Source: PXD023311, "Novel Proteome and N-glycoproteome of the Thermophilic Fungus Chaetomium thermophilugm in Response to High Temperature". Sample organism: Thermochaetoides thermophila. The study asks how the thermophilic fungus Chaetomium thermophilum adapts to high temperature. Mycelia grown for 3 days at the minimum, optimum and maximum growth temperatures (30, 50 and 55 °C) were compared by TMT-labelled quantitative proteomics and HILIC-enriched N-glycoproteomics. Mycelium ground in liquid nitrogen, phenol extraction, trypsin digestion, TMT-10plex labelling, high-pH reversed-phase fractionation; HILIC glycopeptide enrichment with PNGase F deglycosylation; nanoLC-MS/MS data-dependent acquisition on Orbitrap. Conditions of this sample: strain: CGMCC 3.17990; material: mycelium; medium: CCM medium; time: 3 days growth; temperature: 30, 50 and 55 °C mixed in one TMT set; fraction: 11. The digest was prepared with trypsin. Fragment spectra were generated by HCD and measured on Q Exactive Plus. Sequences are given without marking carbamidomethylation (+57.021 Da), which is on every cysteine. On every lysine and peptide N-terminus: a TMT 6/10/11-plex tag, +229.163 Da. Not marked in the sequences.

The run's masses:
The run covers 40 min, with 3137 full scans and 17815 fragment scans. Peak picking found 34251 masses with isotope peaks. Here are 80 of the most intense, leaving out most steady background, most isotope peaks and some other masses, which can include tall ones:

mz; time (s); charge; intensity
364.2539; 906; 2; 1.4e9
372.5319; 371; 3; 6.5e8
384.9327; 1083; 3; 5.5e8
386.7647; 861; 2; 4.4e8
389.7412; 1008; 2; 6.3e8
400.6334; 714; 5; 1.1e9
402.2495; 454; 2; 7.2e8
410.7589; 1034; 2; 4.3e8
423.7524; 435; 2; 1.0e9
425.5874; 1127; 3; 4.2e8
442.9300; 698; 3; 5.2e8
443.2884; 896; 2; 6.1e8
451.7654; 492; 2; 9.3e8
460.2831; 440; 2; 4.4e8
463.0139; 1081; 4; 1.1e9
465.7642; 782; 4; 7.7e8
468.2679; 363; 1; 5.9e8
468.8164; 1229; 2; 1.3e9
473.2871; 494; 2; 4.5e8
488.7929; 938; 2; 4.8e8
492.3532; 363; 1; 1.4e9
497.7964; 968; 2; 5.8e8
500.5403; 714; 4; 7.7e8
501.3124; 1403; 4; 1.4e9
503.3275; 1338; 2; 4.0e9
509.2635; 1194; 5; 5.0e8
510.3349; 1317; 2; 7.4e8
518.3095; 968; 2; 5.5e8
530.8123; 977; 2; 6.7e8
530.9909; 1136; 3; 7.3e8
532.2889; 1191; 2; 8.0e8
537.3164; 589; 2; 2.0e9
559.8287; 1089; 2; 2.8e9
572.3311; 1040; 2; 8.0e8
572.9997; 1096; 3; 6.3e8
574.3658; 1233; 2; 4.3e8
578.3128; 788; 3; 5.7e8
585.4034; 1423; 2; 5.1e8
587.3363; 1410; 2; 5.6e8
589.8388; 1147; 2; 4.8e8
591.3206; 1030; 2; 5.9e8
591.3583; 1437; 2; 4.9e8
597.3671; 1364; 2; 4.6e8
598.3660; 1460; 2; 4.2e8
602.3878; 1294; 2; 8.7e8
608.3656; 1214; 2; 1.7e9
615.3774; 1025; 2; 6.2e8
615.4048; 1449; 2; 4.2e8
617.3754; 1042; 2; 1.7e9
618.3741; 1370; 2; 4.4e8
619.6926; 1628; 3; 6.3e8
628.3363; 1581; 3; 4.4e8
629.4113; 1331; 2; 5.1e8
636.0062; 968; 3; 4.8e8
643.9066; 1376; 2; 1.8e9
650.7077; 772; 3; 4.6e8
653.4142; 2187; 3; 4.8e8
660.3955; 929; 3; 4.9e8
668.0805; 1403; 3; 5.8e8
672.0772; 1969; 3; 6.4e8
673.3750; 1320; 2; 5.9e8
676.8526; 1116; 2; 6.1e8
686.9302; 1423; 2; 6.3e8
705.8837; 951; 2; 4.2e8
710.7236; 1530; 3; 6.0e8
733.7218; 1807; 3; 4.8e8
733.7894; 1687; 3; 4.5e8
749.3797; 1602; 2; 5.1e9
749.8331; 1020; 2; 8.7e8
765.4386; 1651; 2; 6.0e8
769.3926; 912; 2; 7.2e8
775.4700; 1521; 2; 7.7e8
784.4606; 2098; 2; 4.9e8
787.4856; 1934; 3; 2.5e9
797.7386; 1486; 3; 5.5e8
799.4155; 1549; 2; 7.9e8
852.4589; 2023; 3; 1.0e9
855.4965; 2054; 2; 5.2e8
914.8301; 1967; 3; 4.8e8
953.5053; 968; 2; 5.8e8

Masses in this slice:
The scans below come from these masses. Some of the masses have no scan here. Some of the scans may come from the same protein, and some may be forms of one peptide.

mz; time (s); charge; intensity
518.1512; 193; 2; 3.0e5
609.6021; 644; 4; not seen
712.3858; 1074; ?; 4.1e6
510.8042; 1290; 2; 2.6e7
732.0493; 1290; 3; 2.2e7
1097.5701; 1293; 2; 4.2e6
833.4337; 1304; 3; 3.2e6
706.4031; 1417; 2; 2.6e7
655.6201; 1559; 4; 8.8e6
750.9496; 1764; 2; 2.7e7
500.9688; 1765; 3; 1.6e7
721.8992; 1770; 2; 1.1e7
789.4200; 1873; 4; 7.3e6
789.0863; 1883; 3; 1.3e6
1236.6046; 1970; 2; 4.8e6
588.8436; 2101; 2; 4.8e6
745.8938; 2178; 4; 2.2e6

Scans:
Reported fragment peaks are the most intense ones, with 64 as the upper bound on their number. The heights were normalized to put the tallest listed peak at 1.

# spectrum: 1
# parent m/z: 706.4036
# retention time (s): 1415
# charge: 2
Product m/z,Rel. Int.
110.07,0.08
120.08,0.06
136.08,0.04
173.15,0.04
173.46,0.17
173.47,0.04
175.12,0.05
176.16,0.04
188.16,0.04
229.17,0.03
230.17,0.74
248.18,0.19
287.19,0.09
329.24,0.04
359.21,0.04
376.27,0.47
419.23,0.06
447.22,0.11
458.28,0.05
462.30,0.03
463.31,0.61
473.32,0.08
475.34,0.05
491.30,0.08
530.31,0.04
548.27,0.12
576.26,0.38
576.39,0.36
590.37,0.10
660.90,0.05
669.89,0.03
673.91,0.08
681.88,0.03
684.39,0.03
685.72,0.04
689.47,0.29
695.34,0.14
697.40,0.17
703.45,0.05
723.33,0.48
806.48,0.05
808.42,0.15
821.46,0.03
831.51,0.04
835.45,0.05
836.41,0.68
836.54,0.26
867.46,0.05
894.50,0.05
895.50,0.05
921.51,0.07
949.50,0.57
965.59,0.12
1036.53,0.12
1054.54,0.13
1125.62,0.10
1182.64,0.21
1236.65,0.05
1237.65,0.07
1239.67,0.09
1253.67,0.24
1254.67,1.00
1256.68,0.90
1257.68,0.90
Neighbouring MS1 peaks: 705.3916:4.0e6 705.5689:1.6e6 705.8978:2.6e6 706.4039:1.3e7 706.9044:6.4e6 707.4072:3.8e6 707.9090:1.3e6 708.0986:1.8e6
Leading candidate: GCEFLISK (confidence 0.99)
From: Terpene cyclase/mutase family member (CTHT_0027770, G0S783, Chaetomium thermophilum)
Peak labels:
| m/z | ion |
|---|---|
| 230.17 | intact tag |
| 836.41 | b(5) |
| 463.31 | y(2) |
| 949.50 | b(6) |
| 723.33 | b(4) |
| 376.27 | y(1) |
| 576.26 | b(3) |
| 576.39 | y(3) |
| 689.47 | y(4) |
| 836.54 | y(5) |
| 697.40 | parent-H2O++ |
| 808.42 | a(5) |
| 695.34 | a(4) |
| 965.59 | y(6) |
| 1036.53 | b(7) |
| 548.27 | a(3) |
| 447.22 | b(2) |
| 1125.62 | y(7) |
| 287.19 | b(1) |
| 921.51 | a(6) |
| 419.23 | a(2) |
| 120.08 | F immonium |

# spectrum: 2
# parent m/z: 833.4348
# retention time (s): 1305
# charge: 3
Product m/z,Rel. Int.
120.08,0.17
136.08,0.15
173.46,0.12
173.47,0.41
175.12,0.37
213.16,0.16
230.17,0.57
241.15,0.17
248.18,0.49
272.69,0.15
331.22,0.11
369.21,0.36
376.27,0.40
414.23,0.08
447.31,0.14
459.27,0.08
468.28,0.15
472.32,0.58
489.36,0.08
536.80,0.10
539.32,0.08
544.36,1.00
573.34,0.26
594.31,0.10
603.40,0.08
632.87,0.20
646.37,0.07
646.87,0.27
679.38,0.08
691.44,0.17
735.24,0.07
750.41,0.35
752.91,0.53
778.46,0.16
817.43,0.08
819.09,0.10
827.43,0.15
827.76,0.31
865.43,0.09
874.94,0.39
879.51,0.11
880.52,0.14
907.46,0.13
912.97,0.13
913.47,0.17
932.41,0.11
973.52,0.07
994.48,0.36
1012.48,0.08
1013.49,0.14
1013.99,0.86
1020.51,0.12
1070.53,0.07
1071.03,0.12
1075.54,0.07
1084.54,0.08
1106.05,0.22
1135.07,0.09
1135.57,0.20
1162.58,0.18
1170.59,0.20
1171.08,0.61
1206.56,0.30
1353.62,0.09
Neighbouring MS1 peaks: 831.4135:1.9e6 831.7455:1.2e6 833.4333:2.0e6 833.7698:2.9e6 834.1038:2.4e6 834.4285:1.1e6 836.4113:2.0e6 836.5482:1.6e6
Leading candidate: TQSQGGKFPDEDYDLALR (confidence 0.99)
From: Pentafunctional AROM polypeptide (CTHT_0008860, G0S061, Chaetomium thermophilum)
Peak labels:
| m/z | ion |
|---|---|
| 1013.99 | b(14)++ |
| 472.32 | y(4) |
| 230.17 | intact tag |
| 752.91 | b(10)++ |
| 874.94 | b(12)++ |
| 175.12 | y(1) |
| 994.48 | y(8) |
| 750.41 | y(6) |
| 827.76 | parent-NH3+++ |
| 1206.56 | y(10) |
| 646.87 | b(8)++ |
| 573.34 | b(7)++ |
| 1106.05 | b(16)++ |
| 1162.58 | b(17)++ |
| 913.47 | y(14)++ isotope |
| 120.08 | F immonium |
| 136.08 | Y immonium |
| 827.43 | parent-H2O+++ |
| 912.97 | y(14)++ |
| 1020.51 | y(16)++ |
| 1071.03 | b(15)++ isotope |
| 331.22 | b(1) |
| 865.43 | y(7) |
| 1353.62 | y(11) |
| 459.27 | b(2) |
| 1084.54 | y(17)++ |
| 817.43 | b(11)++ |
| 1075.54 | y(17)-H2O++ |
| 1070.53 | b(15)++ |
| 735.24 | internal-PDEDYD |

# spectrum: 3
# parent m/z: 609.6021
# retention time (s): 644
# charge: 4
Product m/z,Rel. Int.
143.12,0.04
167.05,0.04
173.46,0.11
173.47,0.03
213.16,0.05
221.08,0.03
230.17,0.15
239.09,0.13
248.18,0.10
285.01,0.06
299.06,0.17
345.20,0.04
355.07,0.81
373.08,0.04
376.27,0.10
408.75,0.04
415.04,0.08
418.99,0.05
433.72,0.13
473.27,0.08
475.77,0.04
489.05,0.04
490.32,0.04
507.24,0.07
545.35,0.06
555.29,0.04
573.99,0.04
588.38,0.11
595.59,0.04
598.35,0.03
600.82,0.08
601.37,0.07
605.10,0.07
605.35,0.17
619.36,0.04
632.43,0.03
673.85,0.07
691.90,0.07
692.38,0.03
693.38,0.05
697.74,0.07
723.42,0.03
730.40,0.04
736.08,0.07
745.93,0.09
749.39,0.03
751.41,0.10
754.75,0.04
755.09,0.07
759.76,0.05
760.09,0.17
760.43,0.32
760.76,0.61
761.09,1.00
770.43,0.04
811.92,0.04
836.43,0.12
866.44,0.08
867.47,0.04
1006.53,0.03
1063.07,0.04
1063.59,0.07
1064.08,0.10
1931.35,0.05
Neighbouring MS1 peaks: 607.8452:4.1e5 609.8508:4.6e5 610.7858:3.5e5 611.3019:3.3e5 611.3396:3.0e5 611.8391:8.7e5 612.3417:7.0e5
Leading candidate: DKNEGGSAEIKENK (confidence 0.99)
From: Gag1-like clamp domain-containing protein (CTHT_0004930, G0RY03, Chaetomium thermophilum)
Peak labels:
| m/z | ion |
|---|---|
| 605.35 | parent-NH3++++ |
| 230.17 | intact tag |
| 376.27 | y(1) |
| 745.93 | y(10)++ |
| 600.82 | b(8)-NH3++ |
| 473.27 | b(4)++ |
| 605.10 | parent-H2O++++ |
| 673.85 | b(9)++ |
| 697.74 | y(13)+++ |
| 545.35 | y(5)++ |
| 345.20 | b(1) |
| 490.32 | y(2) |
| 730.40 | b(10)++ |
| 867.47 | y(12)++ |
| 408.75 | b(3)++ |
| 619.36 | y(3) |

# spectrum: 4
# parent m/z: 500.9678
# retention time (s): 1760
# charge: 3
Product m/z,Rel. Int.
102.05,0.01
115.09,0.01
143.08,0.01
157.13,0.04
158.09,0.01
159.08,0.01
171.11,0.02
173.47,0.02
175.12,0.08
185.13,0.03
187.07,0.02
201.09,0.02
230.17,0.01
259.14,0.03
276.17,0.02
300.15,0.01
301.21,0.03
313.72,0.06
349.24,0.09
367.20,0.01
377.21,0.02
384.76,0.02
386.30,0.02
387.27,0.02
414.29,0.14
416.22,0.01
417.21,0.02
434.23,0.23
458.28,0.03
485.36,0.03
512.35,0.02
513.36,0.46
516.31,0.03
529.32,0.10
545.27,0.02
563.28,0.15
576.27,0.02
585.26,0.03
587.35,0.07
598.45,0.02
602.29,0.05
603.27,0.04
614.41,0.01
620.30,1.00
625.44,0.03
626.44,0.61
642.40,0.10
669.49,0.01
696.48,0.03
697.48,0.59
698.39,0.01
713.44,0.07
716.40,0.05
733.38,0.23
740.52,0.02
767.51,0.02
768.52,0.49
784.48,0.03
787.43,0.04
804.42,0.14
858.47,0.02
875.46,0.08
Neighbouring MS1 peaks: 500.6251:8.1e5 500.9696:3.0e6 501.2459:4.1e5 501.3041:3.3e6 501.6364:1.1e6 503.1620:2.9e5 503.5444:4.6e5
Leading candidate: ALVLAALGEGTTR (confidence 0.99)
From: Pentafunctional AROM polypeptide (CTHT_0008860, G0S061, Chaetomium thermophilum)
Peak labels:
| m/z | ion |
|---|---|
| 620.30 | y(6) |
| 626.44 | b(4) |
| 697.48 | b(5) |
| 768.52 | b(6) |
| 513.36 | b(3) |
| 733.38 | y(7) |
| 434.23 | y(4) |
| 563.28 | y(5) |
| 414.29 | b(2) |
| 804.42 | y(8) |
| 175.12 | y(1) |
| 875.46 | y(9) |
| 602.29 | y(6)-H2O |
| 157.13 | internal-LA-CO |
| 603.27 | y(6)-NH3 |
| 301.21 | b(1) |
| 259.14 | y(2)-NH3 |
| 185.13 | internal-LA |
| 485.36 | a(3) |
| 377.21 | y(3) |
| 740.52 | a(6) |
| 187.07 | internal-GE |
| 276.17 | y(2) |
| 545.27 | y(5)-H2O |
| 417.21 | y(4)-NH3 |
| 171.11 | internal-LG |
| 386.30 | a(2) |
| 598.45 | a(4) |
| 102.05 | E immonium |
| 159.08 | internal-GT |
| 115.09 | internal-AA-CO |
| 143.08 | internal-AA |
| 158.09 | y(1)-NH3 |
| 669.49 | a(5) |
| 230.17 | intact tag |
| 416.22 | y(4)-H2O |
| 300.15 | internal-LGE |
| 367.20 | y(7)++ |

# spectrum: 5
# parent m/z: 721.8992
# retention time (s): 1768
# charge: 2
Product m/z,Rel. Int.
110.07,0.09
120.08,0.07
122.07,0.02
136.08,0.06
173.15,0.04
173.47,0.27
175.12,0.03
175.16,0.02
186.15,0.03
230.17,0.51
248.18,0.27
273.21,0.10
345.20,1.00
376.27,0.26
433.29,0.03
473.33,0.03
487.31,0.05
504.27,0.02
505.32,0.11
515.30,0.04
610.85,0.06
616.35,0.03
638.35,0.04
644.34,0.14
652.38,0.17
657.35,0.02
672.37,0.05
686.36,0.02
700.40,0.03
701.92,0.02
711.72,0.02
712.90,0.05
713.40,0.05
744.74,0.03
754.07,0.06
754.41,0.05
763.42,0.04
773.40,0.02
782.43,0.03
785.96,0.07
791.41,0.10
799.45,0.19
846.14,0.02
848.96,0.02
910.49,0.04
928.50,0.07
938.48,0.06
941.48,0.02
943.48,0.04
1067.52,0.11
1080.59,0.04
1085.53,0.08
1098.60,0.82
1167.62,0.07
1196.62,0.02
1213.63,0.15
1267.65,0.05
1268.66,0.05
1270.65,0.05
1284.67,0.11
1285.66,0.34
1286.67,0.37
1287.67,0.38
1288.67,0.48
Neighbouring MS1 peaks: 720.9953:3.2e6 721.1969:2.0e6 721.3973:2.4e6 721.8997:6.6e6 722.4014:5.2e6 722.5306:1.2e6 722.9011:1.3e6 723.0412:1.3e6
Leading candidate: N[Deamidated]GLEFFEK (confidence 0.99)
From: Terpene cyclase/mutase family member (CTHT_0027770, G0S783, Chaetomium thermophilum)
Peak labels:
| m/z | ion |
|---|---|
| 345.20 | b(1) |
| 1098.60 | y(7) |
| 230.17 | intact tag |
| 376.27 | y(1) |
| 799.45 | y(4) |
| 652.38 | y(3) |
| 644.34 | b(4) |
| 1067.52 | b(7) |
| 505.32 | y(2) |
| 791.41 | b(5) |
| 120.08 | F immonium |
| 928.50 | y(5) |
| 938.48 | b(6) |
| 713.40 | parent-H2O++ isotope |
| 712.90 | parent-H2O++ |
| 487.31 | a(3) |
| 515.30 | b(3) |
| 763.42 | a(5) |
| 1080.59 | y(7)-H2O |
| 910.49 | y(5)-H2O |
| 782.43 | y(4)-NH3 |
| 616.35 | a(4) |
| 773.40 | b(5)-H2O |

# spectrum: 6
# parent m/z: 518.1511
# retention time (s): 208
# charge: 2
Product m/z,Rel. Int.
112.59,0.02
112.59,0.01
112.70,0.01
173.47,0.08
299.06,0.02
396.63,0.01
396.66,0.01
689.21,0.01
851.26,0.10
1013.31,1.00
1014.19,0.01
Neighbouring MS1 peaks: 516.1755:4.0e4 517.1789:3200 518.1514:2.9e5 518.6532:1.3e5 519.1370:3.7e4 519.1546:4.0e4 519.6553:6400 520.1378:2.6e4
Leading candidate: unidentified

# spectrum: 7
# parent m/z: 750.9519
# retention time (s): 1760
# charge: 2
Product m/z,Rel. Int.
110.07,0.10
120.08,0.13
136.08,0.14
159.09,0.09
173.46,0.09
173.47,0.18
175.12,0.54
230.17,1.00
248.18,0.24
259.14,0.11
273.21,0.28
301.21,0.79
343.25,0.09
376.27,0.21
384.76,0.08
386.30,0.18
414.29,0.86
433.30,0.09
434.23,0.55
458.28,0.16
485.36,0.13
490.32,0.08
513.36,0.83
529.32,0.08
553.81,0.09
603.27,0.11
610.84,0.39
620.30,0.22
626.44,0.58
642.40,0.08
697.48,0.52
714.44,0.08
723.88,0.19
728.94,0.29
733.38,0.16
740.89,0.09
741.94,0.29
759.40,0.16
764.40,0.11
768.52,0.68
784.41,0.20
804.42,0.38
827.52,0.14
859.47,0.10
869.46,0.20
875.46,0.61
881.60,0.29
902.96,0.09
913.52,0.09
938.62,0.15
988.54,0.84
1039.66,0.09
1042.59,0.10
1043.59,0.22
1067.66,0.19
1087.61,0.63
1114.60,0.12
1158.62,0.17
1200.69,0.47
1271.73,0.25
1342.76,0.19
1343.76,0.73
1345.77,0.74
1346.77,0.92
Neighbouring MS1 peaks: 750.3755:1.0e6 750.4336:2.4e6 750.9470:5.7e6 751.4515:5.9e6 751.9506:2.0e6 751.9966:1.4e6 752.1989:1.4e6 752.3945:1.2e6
The same neutral mass as scan 4, in a different charge state and at about the same time. The peaks in common include that scan's b(5), b(6), y(1), y(4), y(6), y(7), y(8) and y(9).
Leading candidate: ALVLAALGEGTTR (confidence 0.99)
From: Pentafunctional AROM polypeptide (CTHT_0008860, G0S061, Chaetomium thermophilum)
Peak labels:
| m/z | ion |
|---|---|
| 230.17 | intact tag |
| 414.29 | b(2) |
| 988.54 | y(10) |
| 513.36 | b(3) |
| 301.21 | b(1) |
| 768.52 | b(6) |
| 1087.61 | y(11) |
| 875.46 | y(9) |
| 626.44 | b(4) |
| 434.23 | y(4) |
| 175.12 | y(1) |
| 697.48 | b(5) |
| 1200.69 | y(12) |
| 804.42 | y(8) |
| 881.60 | b(7) |
| 741.94 | parent-H2O++ |
| 273.21 | a(1) |
| 620.30 | y(6) |
| 1067.66 | b(9) |
| 386.30 | a(2) |
| 733.38 | y(7) |
| 938.62 | b(8) |
| 485.36 | a(3) |
| 259.14 | y(2)-NH3 |
| 603.27 | y(6)-NH3 |
| 1039.66 | a(9) |

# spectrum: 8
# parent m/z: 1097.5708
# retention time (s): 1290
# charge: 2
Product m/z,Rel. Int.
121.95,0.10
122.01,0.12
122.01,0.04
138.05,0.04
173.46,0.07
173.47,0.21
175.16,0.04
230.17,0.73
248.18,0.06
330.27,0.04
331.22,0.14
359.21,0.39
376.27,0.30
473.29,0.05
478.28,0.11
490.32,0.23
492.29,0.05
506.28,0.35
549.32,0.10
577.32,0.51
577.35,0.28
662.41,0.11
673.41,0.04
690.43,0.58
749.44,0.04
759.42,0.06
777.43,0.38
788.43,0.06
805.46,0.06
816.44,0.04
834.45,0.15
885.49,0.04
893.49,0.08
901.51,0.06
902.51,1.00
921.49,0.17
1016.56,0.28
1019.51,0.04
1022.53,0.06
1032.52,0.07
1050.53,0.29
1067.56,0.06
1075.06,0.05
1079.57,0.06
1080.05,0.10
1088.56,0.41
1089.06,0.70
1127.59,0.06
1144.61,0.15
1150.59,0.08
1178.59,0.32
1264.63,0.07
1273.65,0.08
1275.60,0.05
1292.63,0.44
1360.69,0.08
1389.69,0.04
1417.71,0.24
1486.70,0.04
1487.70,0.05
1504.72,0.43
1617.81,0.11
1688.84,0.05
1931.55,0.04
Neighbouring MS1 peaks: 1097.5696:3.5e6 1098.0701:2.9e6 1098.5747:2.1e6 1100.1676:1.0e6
Leading candidate: EFALSGSEQNPDLSNK (confidence 0.99)
From: FAD-dependent oxidoreductase 2 FAD-binding domain-containing protein (CTHT_0020680, G0S3E1, Chaetomium thermophilum)
Peak labels:
| m/z | ion |
|---|---|
| 902.51 | y(6) |
| 230.17 | intact tag |
| 1089.06 | parent-NH3++ |
| 690.43 | y(4) |
| 577.32 | b(3) |
| 1292.63 | b(10) |
| 1504.72 | b(12) |
| 1088.56 | parent-H2O++ |
| 359.21 | b(1) |
| 777.43 | b(5) |
| 506.28 | b(2) |
| 1178.59 | b(9) |
| 376.27 | y(1) |
| 1050.53 | b(8) |
| 577.35 | y(3) |
| 1016.56 | y(7) |
| 1417.71 | y(11) |
| 490.32 | y(2) |
| 921.49 | b(7) |
| 834.45 | b(6) |
| 1144.61 | y(8) |
| 331.22 | a(1) |
| 478.28 | a(2) |
| 549.32 | a(3) |
| 1150.59 | a(9) |
| 1273.65 | y(9) |
| 893.49 | a(7) |
| 1360.69 | y(10) |
| 1032.52 | b(8)-H2O |
| 1264.63 | a(10) |
| 1022.53 | a(8) |
| 1127.59 | y(8)-NH3 |
| 805.46 | y(5) |
| 788.43 | y(5)-NH3 |
| 759.42 | b(5)-H2O |
| 1275.60 | b(10)-NH3 |
| 1487.70 | b(12)-H2O isotope |
| 473.29 | y(2)-NH3 |
| 816.44 | b(6)-H2O |
| 749.44 | a(5) |
| 1389.69 | b(11) |
| 1486.70 | b(12)-H2O |
| 673.41 | y(4)-NH3 |

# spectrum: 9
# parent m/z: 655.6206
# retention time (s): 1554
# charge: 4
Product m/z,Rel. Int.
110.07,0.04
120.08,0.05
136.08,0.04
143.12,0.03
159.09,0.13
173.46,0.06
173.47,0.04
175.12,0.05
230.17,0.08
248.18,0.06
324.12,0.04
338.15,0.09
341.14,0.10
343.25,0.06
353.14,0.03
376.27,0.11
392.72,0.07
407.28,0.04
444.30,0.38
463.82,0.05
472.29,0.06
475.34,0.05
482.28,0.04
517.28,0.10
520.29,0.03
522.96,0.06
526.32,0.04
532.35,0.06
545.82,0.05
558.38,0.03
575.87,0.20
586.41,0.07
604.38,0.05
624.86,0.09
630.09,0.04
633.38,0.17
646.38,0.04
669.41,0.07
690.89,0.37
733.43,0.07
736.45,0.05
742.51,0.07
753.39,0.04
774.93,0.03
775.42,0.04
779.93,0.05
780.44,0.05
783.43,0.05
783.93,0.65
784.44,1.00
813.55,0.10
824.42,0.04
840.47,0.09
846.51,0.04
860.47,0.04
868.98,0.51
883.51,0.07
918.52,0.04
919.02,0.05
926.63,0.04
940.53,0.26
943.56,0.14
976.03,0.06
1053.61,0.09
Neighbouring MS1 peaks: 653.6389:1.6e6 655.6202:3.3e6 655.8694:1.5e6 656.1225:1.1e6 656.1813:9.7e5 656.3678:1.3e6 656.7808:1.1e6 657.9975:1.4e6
Leading candidate: ITPQDVGLWDDSHIAPLKR (confidence 0.99)
From: NADH:flavin oxidoreductase/NADH oxidase N-terminal domain-containing protein (CTHT_0047330, G0S9V6, Chaetomium thermophilum)
Peak labels:
| m/z | ion |
|---|---|
| 784.44 | b(5) |
| 783.93 | y(11)++ |
| 868.98 | y(13)++ |
| 444.30 | b(2) |
| 690.89 | y(10)++ |
| 940.53 | b(7) |
| 575.87 | y(8)++ |
| 633.38 | y(9)++ |
| 159.09 | W immonium |
| 341.14 | internal-PQD |
| 813.55 | y(5) |
| 840.47 | y(12)++ |
| 1053.61 | b(8) |
| 624.86 | y(9)-NH3++ |
| 230.17 | intact tag |
| 669.41 | b(4) |
| 742.51 | y(4) |
| 883.51 | b(6) |
| 976.03 | y(15)++ |
| 343.25 | b(1) |
| 532.35 | y(7)++ |
| 522.96 | y(11)+++ |
| 919.02 | y(14)++ isotope |
| 175.12 | y(1) |
| 463.82 | y(6)++ |
| 926.63 | y(6) |
| 918.52 | y(14)++ |
| 775.42 | y(11)-NH3++ |
| 110.07 | H immonium |
| 860.47 | y(13)-NH3++ |
| 407.28 | y(5)++ |
| 774.93 | y(11)-H2O++ |

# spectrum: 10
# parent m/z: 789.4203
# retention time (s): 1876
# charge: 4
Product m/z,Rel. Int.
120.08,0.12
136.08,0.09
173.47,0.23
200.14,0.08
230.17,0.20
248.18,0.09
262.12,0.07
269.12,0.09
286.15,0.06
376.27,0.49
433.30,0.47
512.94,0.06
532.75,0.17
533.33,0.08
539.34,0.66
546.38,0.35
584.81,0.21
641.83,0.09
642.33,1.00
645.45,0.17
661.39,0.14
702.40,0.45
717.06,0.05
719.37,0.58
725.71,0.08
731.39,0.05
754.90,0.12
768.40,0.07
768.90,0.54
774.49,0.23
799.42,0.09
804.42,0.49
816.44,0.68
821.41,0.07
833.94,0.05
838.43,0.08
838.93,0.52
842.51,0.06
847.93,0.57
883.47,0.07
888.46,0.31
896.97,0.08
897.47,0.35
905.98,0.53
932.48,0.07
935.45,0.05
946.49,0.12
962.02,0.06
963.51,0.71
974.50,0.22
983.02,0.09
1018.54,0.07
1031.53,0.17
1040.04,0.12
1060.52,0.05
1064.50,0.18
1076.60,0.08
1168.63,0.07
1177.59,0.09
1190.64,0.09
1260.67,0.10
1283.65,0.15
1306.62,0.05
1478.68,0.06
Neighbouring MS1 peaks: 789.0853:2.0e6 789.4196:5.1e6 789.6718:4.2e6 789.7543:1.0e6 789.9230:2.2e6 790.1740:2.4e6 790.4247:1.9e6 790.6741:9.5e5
Leading candidate: FGVQCNELEDGIEVIGKPYQELR via the M+3 peak (confidence 0.50); alternatively none of these (confidence 0.50)
From: Pentafunctional AROM polypeptide (CTHT_0008860, G0S061, Chaetomium thermophilum), if the peptide is right
Peak labels:
| m/z | ion |
|---|---|
| 230.17 | intact tag |
| 1064.50 | b(7) |
| 661.39 | b(4) |
| 120.08 | F immonium |
| 1177.59 | b(8) |
| 136.08 | Y immonium |
| 533.33 | b(3) |
| 821.41 | b(5) |
| 1478.68 | b(11) |
| 1306.62 | b(9) |
| 935.45 | b(6) |

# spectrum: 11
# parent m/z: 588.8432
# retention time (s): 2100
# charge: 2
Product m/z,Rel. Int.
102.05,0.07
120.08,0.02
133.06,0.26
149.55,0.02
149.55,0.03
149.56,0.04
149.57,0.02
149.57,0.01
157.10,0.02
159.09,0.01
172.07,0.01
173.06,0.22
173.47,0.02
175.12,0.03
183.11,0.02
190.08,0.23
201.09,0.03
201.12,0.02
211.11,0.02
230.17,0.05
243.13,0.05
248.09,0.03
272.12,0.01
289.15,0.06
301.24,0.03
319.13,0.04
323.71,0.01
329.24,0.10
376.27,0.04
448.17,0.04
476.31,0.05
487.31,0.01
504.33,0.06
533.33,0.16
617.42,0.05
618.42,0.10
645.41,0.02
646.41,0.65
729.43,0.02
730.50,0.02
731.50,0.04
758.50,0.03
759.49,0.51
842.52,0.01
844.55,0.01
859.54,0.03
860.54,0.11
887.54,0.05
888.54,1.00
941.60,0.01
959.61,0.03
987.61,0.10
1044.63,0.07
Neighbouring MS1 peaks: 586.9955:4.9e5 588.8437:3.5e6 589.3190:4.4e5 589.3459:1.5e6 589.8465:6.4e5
Leading candidate: VFGLLEVGN (confidence 0.99)
From: Uncharacterized protein (CTHT_0069550, G0SHC6, Chaetomium thermophilum)
Peak labels:
| m/z | ion |
|---|---|
| 888.54 | b(6) |
| 646.41 | b(4) |
| 759.49 | b(5) |
| 133.06 | y(1) |
| 190.08 | y(2) |
| 173.06 | y(2)-NH3 |
| 533.33 | b(3) |
| 860.54 | a(6) |
| 987.61 | b(7) |
| 618.42 | a(4) |
| 329.24 | b(1) |
| 1044.63 | b(8) |
| 102.05 | E immonium |
| 289.15 | y(3) |
| 476.31 | b(2) |
| 243.13 | internal-LE |
| 230.17 | intact tag |
| 731.50 | a(5) |
| 301.24 | a(1) |
| 959.61 | a(7) |
| 157.10 | internal-VG |
| 120.08 | F immonium |
| 272.12 | y(3)-NH3 |
| 172.07 | y(2)-H2O |

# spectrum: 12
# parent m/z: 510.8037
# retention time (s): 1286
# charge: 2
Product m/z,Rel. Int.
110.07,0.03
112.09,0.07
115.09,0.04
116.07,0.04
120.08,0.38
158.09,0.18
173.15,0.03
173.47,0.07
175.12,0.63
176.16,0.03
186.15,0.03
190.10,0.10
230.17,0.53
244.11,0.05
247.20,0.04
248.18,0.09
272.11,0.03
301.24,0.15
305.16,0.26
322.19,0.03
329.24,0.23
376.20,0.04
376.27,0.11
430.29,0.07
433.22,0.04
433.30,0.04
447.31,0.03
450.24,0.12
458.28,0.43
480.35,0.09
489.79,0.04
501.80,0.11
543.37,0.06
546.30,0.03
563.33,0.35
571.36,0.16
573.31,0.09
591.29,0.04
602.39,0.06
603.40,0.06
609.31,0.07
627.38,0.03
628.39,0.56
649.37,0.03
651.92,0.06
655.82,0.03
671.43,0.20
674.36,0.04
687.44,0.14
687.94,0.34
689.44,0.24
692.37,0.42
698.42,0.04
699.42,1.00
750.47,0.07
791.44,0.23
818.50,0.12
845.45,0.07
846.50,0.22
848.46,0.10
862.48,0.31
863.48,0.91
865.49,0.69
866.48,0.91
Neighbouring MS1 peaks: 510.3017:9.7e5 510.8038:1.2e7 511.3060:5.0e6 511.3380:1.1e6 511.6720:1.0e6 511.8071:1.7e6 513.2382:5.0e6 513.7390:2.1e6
Leading candidate: VEIGAFR (confidence 0.99)
From: COP9 signalosome complex subunit 5 (CTHT_0026970, G0S6V1, Chaetomium thermophilum)
Peak labels:
| m/z | ion |
|---|---|
| 699.42 | b(5) |
| 175.12 | y(1) |
| 628.39 | b(4) |
| 230.17 | intact tag |
| 458.28 | b(2) |
| 692.37 | y(6) |
| 120.08 | F immonium |
| 563.33 | y(5) |
| 305.16 | y(2)-NH3 |
| 329.24 | b(1) |
| 846.50 | b(6) |
| 671.43 | a(5) |
| 158.09 | y(1)-NH3 |
| 571.36 | b(3) |
| 301.24 | a(1) |
| 818.50 | a(6) |
| 450.24 | y(4) |
| 501.80 | parent-H2O++ |
| 112.09 | R-NH3 immonium |
| 430.29 | a(2) |
| 543.37 | a(3) |
| 376.20 | y(3)-NH3 |
| 433.22 | y(4)-NH3 |
| 674.36 | y(6)-H2O |
| 546.30 | y(5)-NH3 |
| 322.19 | y(2) |

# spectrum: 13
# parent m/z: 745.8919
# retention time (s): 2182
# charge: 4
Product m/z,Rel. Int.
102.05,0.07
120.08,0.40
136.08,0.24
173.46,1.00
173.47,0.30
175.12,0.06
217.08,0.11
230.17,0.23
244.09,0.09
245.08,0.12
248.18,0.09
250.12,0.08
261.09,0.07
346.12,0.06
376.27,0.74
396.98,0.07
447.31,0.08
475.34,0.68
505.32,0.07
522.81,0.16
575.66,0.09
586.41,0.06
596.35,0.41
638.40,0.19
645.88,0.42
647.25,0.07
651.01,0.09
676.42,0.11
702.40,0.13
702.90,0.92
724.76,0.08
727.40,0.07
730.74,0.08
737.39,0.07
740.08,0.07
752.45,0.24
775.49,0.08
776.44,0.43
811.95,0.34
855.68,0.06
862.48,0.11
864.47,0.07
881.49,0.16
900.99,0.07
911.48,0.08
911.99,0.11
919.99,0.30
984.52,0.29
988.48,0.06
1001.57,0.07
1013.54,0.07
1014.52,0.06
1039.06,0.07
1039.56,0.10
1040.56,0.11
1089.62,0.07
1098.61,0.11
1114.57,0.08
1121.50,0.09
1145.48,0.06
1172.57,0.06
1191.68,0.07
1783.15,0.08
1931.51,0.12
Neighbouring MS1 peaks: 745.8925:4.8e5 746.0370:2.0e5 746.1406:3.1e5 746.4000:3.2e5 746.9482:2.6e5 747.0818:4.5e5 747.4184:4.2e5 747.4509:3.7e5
Leading candidate: KWAEAFVNFATDEMENYVK via the M+1 peak (confidence 0.99)
From: FAD-dependent oxidoreductase 2 FAD-binding domain-containing protein (CTHT_0020680, G0S3E1, Chaetomium thermophilum)
Peak labels:
| m/z | ion |
|---|---|
| 702.90 | b(8)++ |
| 376.27 | y(1) |
| 475.34 | y(2) |
| 776.44 | b(9)++ |
| 645.88 | b(7)++ |
| 596.35 | b(6)++ |
| 120.08 | F immonium |
| 811.95 | b(10)++ |
| 919.99 | b(12)++ |
| 984.52 | b(13)++ |
| 752.45 | y(4) |
| 136.08 | Y immonium |
| 230.17 | intact tag |
| 638.40 | y(3) |
| 522.81 | b(5)++ |
| 881.49 | y(5) |
| 245.08 | internal-DE |
| 911.99 | b(12)-NH3++ isotope |
| 862.48 | b(11)++ |
| 217.08 | internal-TD |
| 244.09 | internal-EN |
| 911.48 | b(12)-NH3++ |
| 102.05 | E immonium |
| 864.47 | y(5)-NH3 |
| 261.09 | internal-EM |
| 1191.68 | b(6) |
| 346.12 | internal-TDE |

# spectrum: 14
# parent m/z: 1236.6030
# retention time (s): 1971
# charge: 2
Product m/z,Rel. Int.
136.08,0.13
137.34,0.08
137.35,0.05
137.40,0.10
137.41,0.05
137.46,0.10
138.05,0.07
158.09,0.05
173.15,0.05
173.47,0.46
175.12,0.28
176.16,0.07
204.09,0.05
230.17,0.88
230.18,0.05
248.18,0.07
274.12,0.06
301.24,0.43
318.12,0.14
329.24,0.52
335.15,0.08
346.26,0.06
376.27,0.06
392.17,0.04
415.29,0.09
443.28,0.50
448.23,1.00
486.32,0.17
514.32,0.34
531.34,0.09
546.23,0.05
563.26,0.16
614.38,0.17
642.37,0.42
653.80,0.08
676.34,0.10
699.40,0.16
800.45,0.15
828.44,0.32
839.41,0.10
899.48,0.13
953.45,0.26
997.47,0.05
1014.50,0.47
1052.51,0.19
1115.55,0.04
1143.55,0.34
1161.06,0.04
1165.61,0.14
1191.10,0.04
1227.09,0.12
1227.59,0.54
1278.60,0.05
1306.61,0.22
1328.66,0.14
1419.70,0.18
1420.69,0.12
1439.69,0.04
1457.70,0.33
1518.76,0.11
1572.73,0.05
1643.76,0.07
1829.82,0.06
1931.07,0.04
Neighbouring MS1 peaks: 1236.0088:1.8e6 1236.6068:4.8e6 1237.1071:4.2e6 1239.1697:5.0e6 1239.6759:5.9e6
Leading candidate: VNAQGEADEYLVNYLDLCR via the M+1 peak (confidence 0.99)
From: COP9 signalosome complex subunit 5 (CTHT_0026970, G0S6V1, Chaetomium thermophilum)
Peak labels:
| m/z | ion |
|---|---|
| 448.23 | y(3) |
| 230.17 | intact tag |
| 1227.59 | parent-NH3++ |
| 329.24 | b(1) |
| 443.28 | b(2) |
| 1014.50 | b(8) |
| 301.24 | a(1) |
| 642.37 | b(4) |
| 1143.55 | b(9) |
| 514.32 | b(3) |
| 1457.70 | y(11) |
| 828.44 | b(6) |
| 175.12 | y(1) |
| 953.45 | y(7) |
| 1306.61 | b(10) |
| 1052.51 | y(8) |
| 1419.70 | b(11) |
| 486.32 | a(3) |
| 614.38 | a(4) |
| 563.26 | y(4) |
| 699.40 | b(5) |
| 800.45 | a(6) |
| 1165.61 | y(9) |
| 1328.66 | y(10) |
| 318.12 | y(2)-NH3 |
| 136.08 | Y immonium |
| 899.48 | b(7) |
| 1227.09 | parent-H2O++ |
| 1518.76 | b(12) |
| 676.34 | y(5) |
| 839.41 | y(6) |
| 415.29 | a(2) |
| 335.15 | y(2) |
| 1643.76 | y(13) |
| 1829.82 | y(15) |
| 274.12 | internal-LC |
| 158.09 | y(1)-NH3 |
| 546.23 | y(4)-NH3 |
| 997.47 | b(8)-NH3 |
| 1572.73 | y(12) |
| 1115.55 | a(9) |
| 1439.69 | y(11)-H2O |

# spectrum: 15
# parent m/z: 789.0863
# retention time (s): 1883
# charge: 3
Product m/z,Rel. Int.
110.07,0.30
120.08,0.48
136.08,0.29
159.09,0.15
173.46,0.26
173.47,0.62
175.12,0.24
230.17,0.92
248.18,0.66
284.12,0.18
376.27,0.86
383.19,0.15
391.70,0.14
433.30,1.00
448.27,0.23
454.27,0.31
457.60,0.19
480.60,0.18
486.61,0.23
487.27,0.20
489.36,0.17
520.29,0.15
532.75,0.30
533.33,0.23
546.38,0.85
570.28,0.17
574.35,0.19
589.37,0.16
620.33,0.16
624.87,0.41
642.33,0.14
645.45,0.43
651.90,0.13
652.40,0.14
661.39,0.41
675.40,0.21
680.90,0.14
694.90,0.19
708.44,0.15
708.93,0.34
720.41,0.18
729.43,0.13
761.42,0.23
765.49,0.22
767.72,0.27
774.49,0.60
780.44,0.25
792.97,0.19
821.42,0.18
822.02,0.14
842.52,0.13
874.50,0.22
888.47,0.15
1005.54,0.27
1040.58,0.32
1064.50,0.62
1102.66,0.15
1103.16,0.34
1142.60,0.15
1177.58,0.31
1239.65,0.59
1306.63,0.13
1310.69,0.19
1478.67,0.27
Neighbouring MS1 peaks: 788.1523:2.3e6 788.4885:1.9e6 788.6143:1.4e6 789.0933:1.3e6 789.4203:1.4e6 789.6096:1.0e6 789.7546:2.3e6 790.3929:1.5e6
Leading candidate: FGVQCNELEDGIEVIGK (confidence 0.99)
From: Pentafunctional AROM polypeptide (CTHT_0008860, G0S061, Chaetomium thermophilum)
Peak labels:
| m/z | ion |
|---|---|
| 433.30 | y(2) |
| 230.17 | intact tag |
| 376.27 | y(1) |
| 546.38 | y(3) |
| 1064.50 | b(7) |
| 774.49 | y(5) |
| 120.08 | F immonium |
| 645.45 | y(4) |
| 661.39 | b(4) |
| 1177.58 | b(8) |
| 1478.67 | b(11) |
| 533.33 | b(3) |
| 821.42 | b(5) |
| 1306.63 | b(9) |

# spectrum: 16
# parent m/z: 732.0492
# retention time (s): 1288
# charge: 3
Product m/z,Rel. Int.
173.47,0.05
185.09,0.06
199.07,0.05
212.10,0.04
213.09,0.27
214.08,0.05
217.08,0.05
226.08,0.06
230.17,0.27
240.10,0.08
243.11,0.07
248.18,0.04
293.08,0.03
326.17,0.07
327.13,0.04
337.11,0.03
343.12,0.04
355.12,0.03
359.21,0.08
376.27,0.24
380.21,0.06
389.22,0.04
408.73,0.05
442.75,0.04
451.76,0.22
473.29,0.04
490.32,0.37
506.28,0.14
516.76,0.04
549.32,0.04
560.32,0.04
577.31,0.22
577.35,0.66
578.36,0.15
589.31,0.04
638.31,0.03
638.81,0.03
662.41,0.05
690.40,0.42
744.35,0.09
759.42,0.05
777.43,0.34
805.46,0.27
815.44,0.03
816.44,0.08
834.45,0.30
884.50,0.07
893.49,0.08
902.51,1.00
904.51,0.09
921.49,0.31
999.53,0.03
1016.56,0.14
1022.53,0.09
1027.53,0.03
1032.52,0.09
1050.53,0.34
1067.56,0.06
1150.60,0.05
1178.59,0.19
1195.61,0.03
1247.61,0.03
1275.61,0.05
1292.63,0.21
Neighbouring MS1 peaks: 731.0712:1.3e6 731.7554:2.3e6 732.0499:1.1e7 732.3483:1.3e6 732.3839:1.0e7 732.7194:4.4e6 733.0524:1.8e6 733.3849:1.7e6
Same neutral mass as scan 8, at another charge and at about the same time. Shared peaks include scan 8's b(9), b(10), y(1), y(2), y(3), y(5), y(6) and y(7).
Leading candidate: EFALSGSEQNPDLSNK (confidence 0.99)
From: FAD-dependent oxidoreductase 2 FAD-binding domain-containing protein (CTHT_0020680, G0S3E1, Chaetomium thermophilum)
Peak labels:
| m/z | ion |
|---|---|
| 902.51 | y(6) |
| 577.35 | y(3) |
| 690.40 | b(4) |
| 490.32 | y(2) |
| 1050.53 | b(8) |
| 777.43 | b(5) |
| 921.49 | b(7) |
| 834.45 | b(6) |
| 805.46 | y(5) |
| 213.09 | internal-PD |
| 230.17 | intact tag |
| 376.27 | y(1) |
| 451.76 | y(6)++ |
| 1292.63 | b(10) |
| 1178.59 | b(9) |
| 506.28 | b(2) |
| 1016.56 | y(7) |
| 1022.53 | a(8) |
| 1032.52 | b(8)-H2O |
| 893.49 | a(7) |
| 816.44 | b(6)-H2O |
| 359.21 | b(1) |
| 884.50 | y(6)-H2O |
| 326.17 | internal-PDL |
| 243.11 | internal-QN |
| 185.09 | internal-PD-CO |
| 217.08 | internal-SE |
| 1275.61 | b(10)-NH3 |
| 1150.60 | a(9) |
| 662.41 | a(4) |
| 199.07 | internal-SE-H2O |
| 759.42 | b(5)-H2O |
| 549.32 | a(3) |
| 560.32 | y(3)-NH3 |
| 212.10 | internal-NP |
| 327.13 | internal-NPD |
| 442.75 | y(6)-H2O++ |
| 473.29 | y(2)-NH3 |
| 999.53 | y(7)-NH3 |

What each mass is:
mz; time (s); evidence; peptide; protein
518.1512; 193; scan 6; not assigned; -
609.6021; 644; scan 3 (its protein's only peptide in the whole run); DKNEGGSAEIKENK; Gag1-like clamp domain-containing protein (G0RY03) (rests on one peptide)
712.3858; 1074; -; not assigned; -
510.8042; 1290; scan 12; VEIGAFR; COP9 signalosome complex subunit 5 (G0S6V1)
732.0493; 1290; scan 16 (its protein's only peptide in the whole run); EFALSGSEQNPDLSNK; FAD-dependent oxidoreductase 2 FAD-binding domain-containing protein (G0S3E1) (rests on one peptide)
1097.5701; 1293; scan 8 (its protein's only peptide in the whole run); EFALSGSEQNPDLSNK; FAD-dependent oxidoreductase 2 FAD-binding domain-containing protein (G0S3E1) (rests on one peptide)
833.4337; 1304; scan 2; TQSQGGKFPDEDYDLALR; Pentafunctional AROM polypeptide (G0S061)
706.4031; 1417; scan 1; GCEFLISK; Terpene cyclase/mutase family member (G0S783)
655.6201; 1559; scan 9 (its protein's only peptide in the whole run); ITPQDVGLWDDSHIAPLKR; NADH:flavin oxidoreductase/NADH oxidase N-terminal domain-containing protein (G0S9V6) (rests on one peptide)
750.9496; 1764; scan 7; ALVLAALGEGTTR; Pentafunctional AROM polypeptide (G0S061)
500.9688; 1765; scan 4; ALVLAALGEGTTR; Pentafunctional AROM polypeptide (G0S061)
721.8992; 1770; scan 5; N[Deamidated]GLEFFEK; Terpene cyclase/mutase family member (G0S783)
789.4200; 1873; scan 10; FGVQCNELEDGIEVIGKPYQELR via the M+3 peak (uncertain); Pentafunctional AROM polypeptide (G0S061), if the peptide is right
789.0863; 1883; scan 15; FGVQCNELEDGIEVIGK; Pentafunctional AROM polypeptide (G0S061)
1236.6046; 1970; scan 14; VNAQGEADEYLVNYLDLCR via the M+1 peak; COP9 signalosome complex subunit 5 (G0S6V1)
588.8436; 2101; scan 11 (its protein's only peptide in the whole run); VFGLLEVGN; Uncharacterized protein (G0SHC6) (rests on one peptide)
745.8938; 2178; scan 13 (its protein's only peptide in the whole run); KWAEAFVNFATDEMENYVK via the M+1 peak; FAD-dependent oxidoreductase 2 FAD-binding domain-containing protein (G0S3E1) (rests on one peptide)

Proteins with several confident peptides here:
- Scans 1 and 5: 2 peptides of Terpene cyclase/mutase family member (CTHT_0027770, G0S783, Chaetomium thermophilum). These scans cover residues 106-113 and 641-648 of its 758 residues.
- Scans 2, 4, 7 and 15: 3 peptides of Pentafunctional AROM polypeptide (CTHT_0008860, G0S061, Chaetomium thermophilum). These scans cover residues 428-440, 768-784 and 1121-1138 of its 1581 residues. Scan 10 may belong here too.
- Scans 8, 13 and 16: 2 peptides of FAD-dependent oxidoreductase 2 FAD-binding domain-containing protein (CTHT_0020680, G0S3E1, Chaetomium thermophilum). These scans cover residues 97-115 and 358-373 of its 570 residues.
- Scans 12 and 14: 2 peptides of COP9 signalosome complex subunit 5 (CTHT_0026970, G0S6V1, Chaetomium thermophilum). These scans cover residues 3134-3152 and 3207-3213 of its 3382 residues.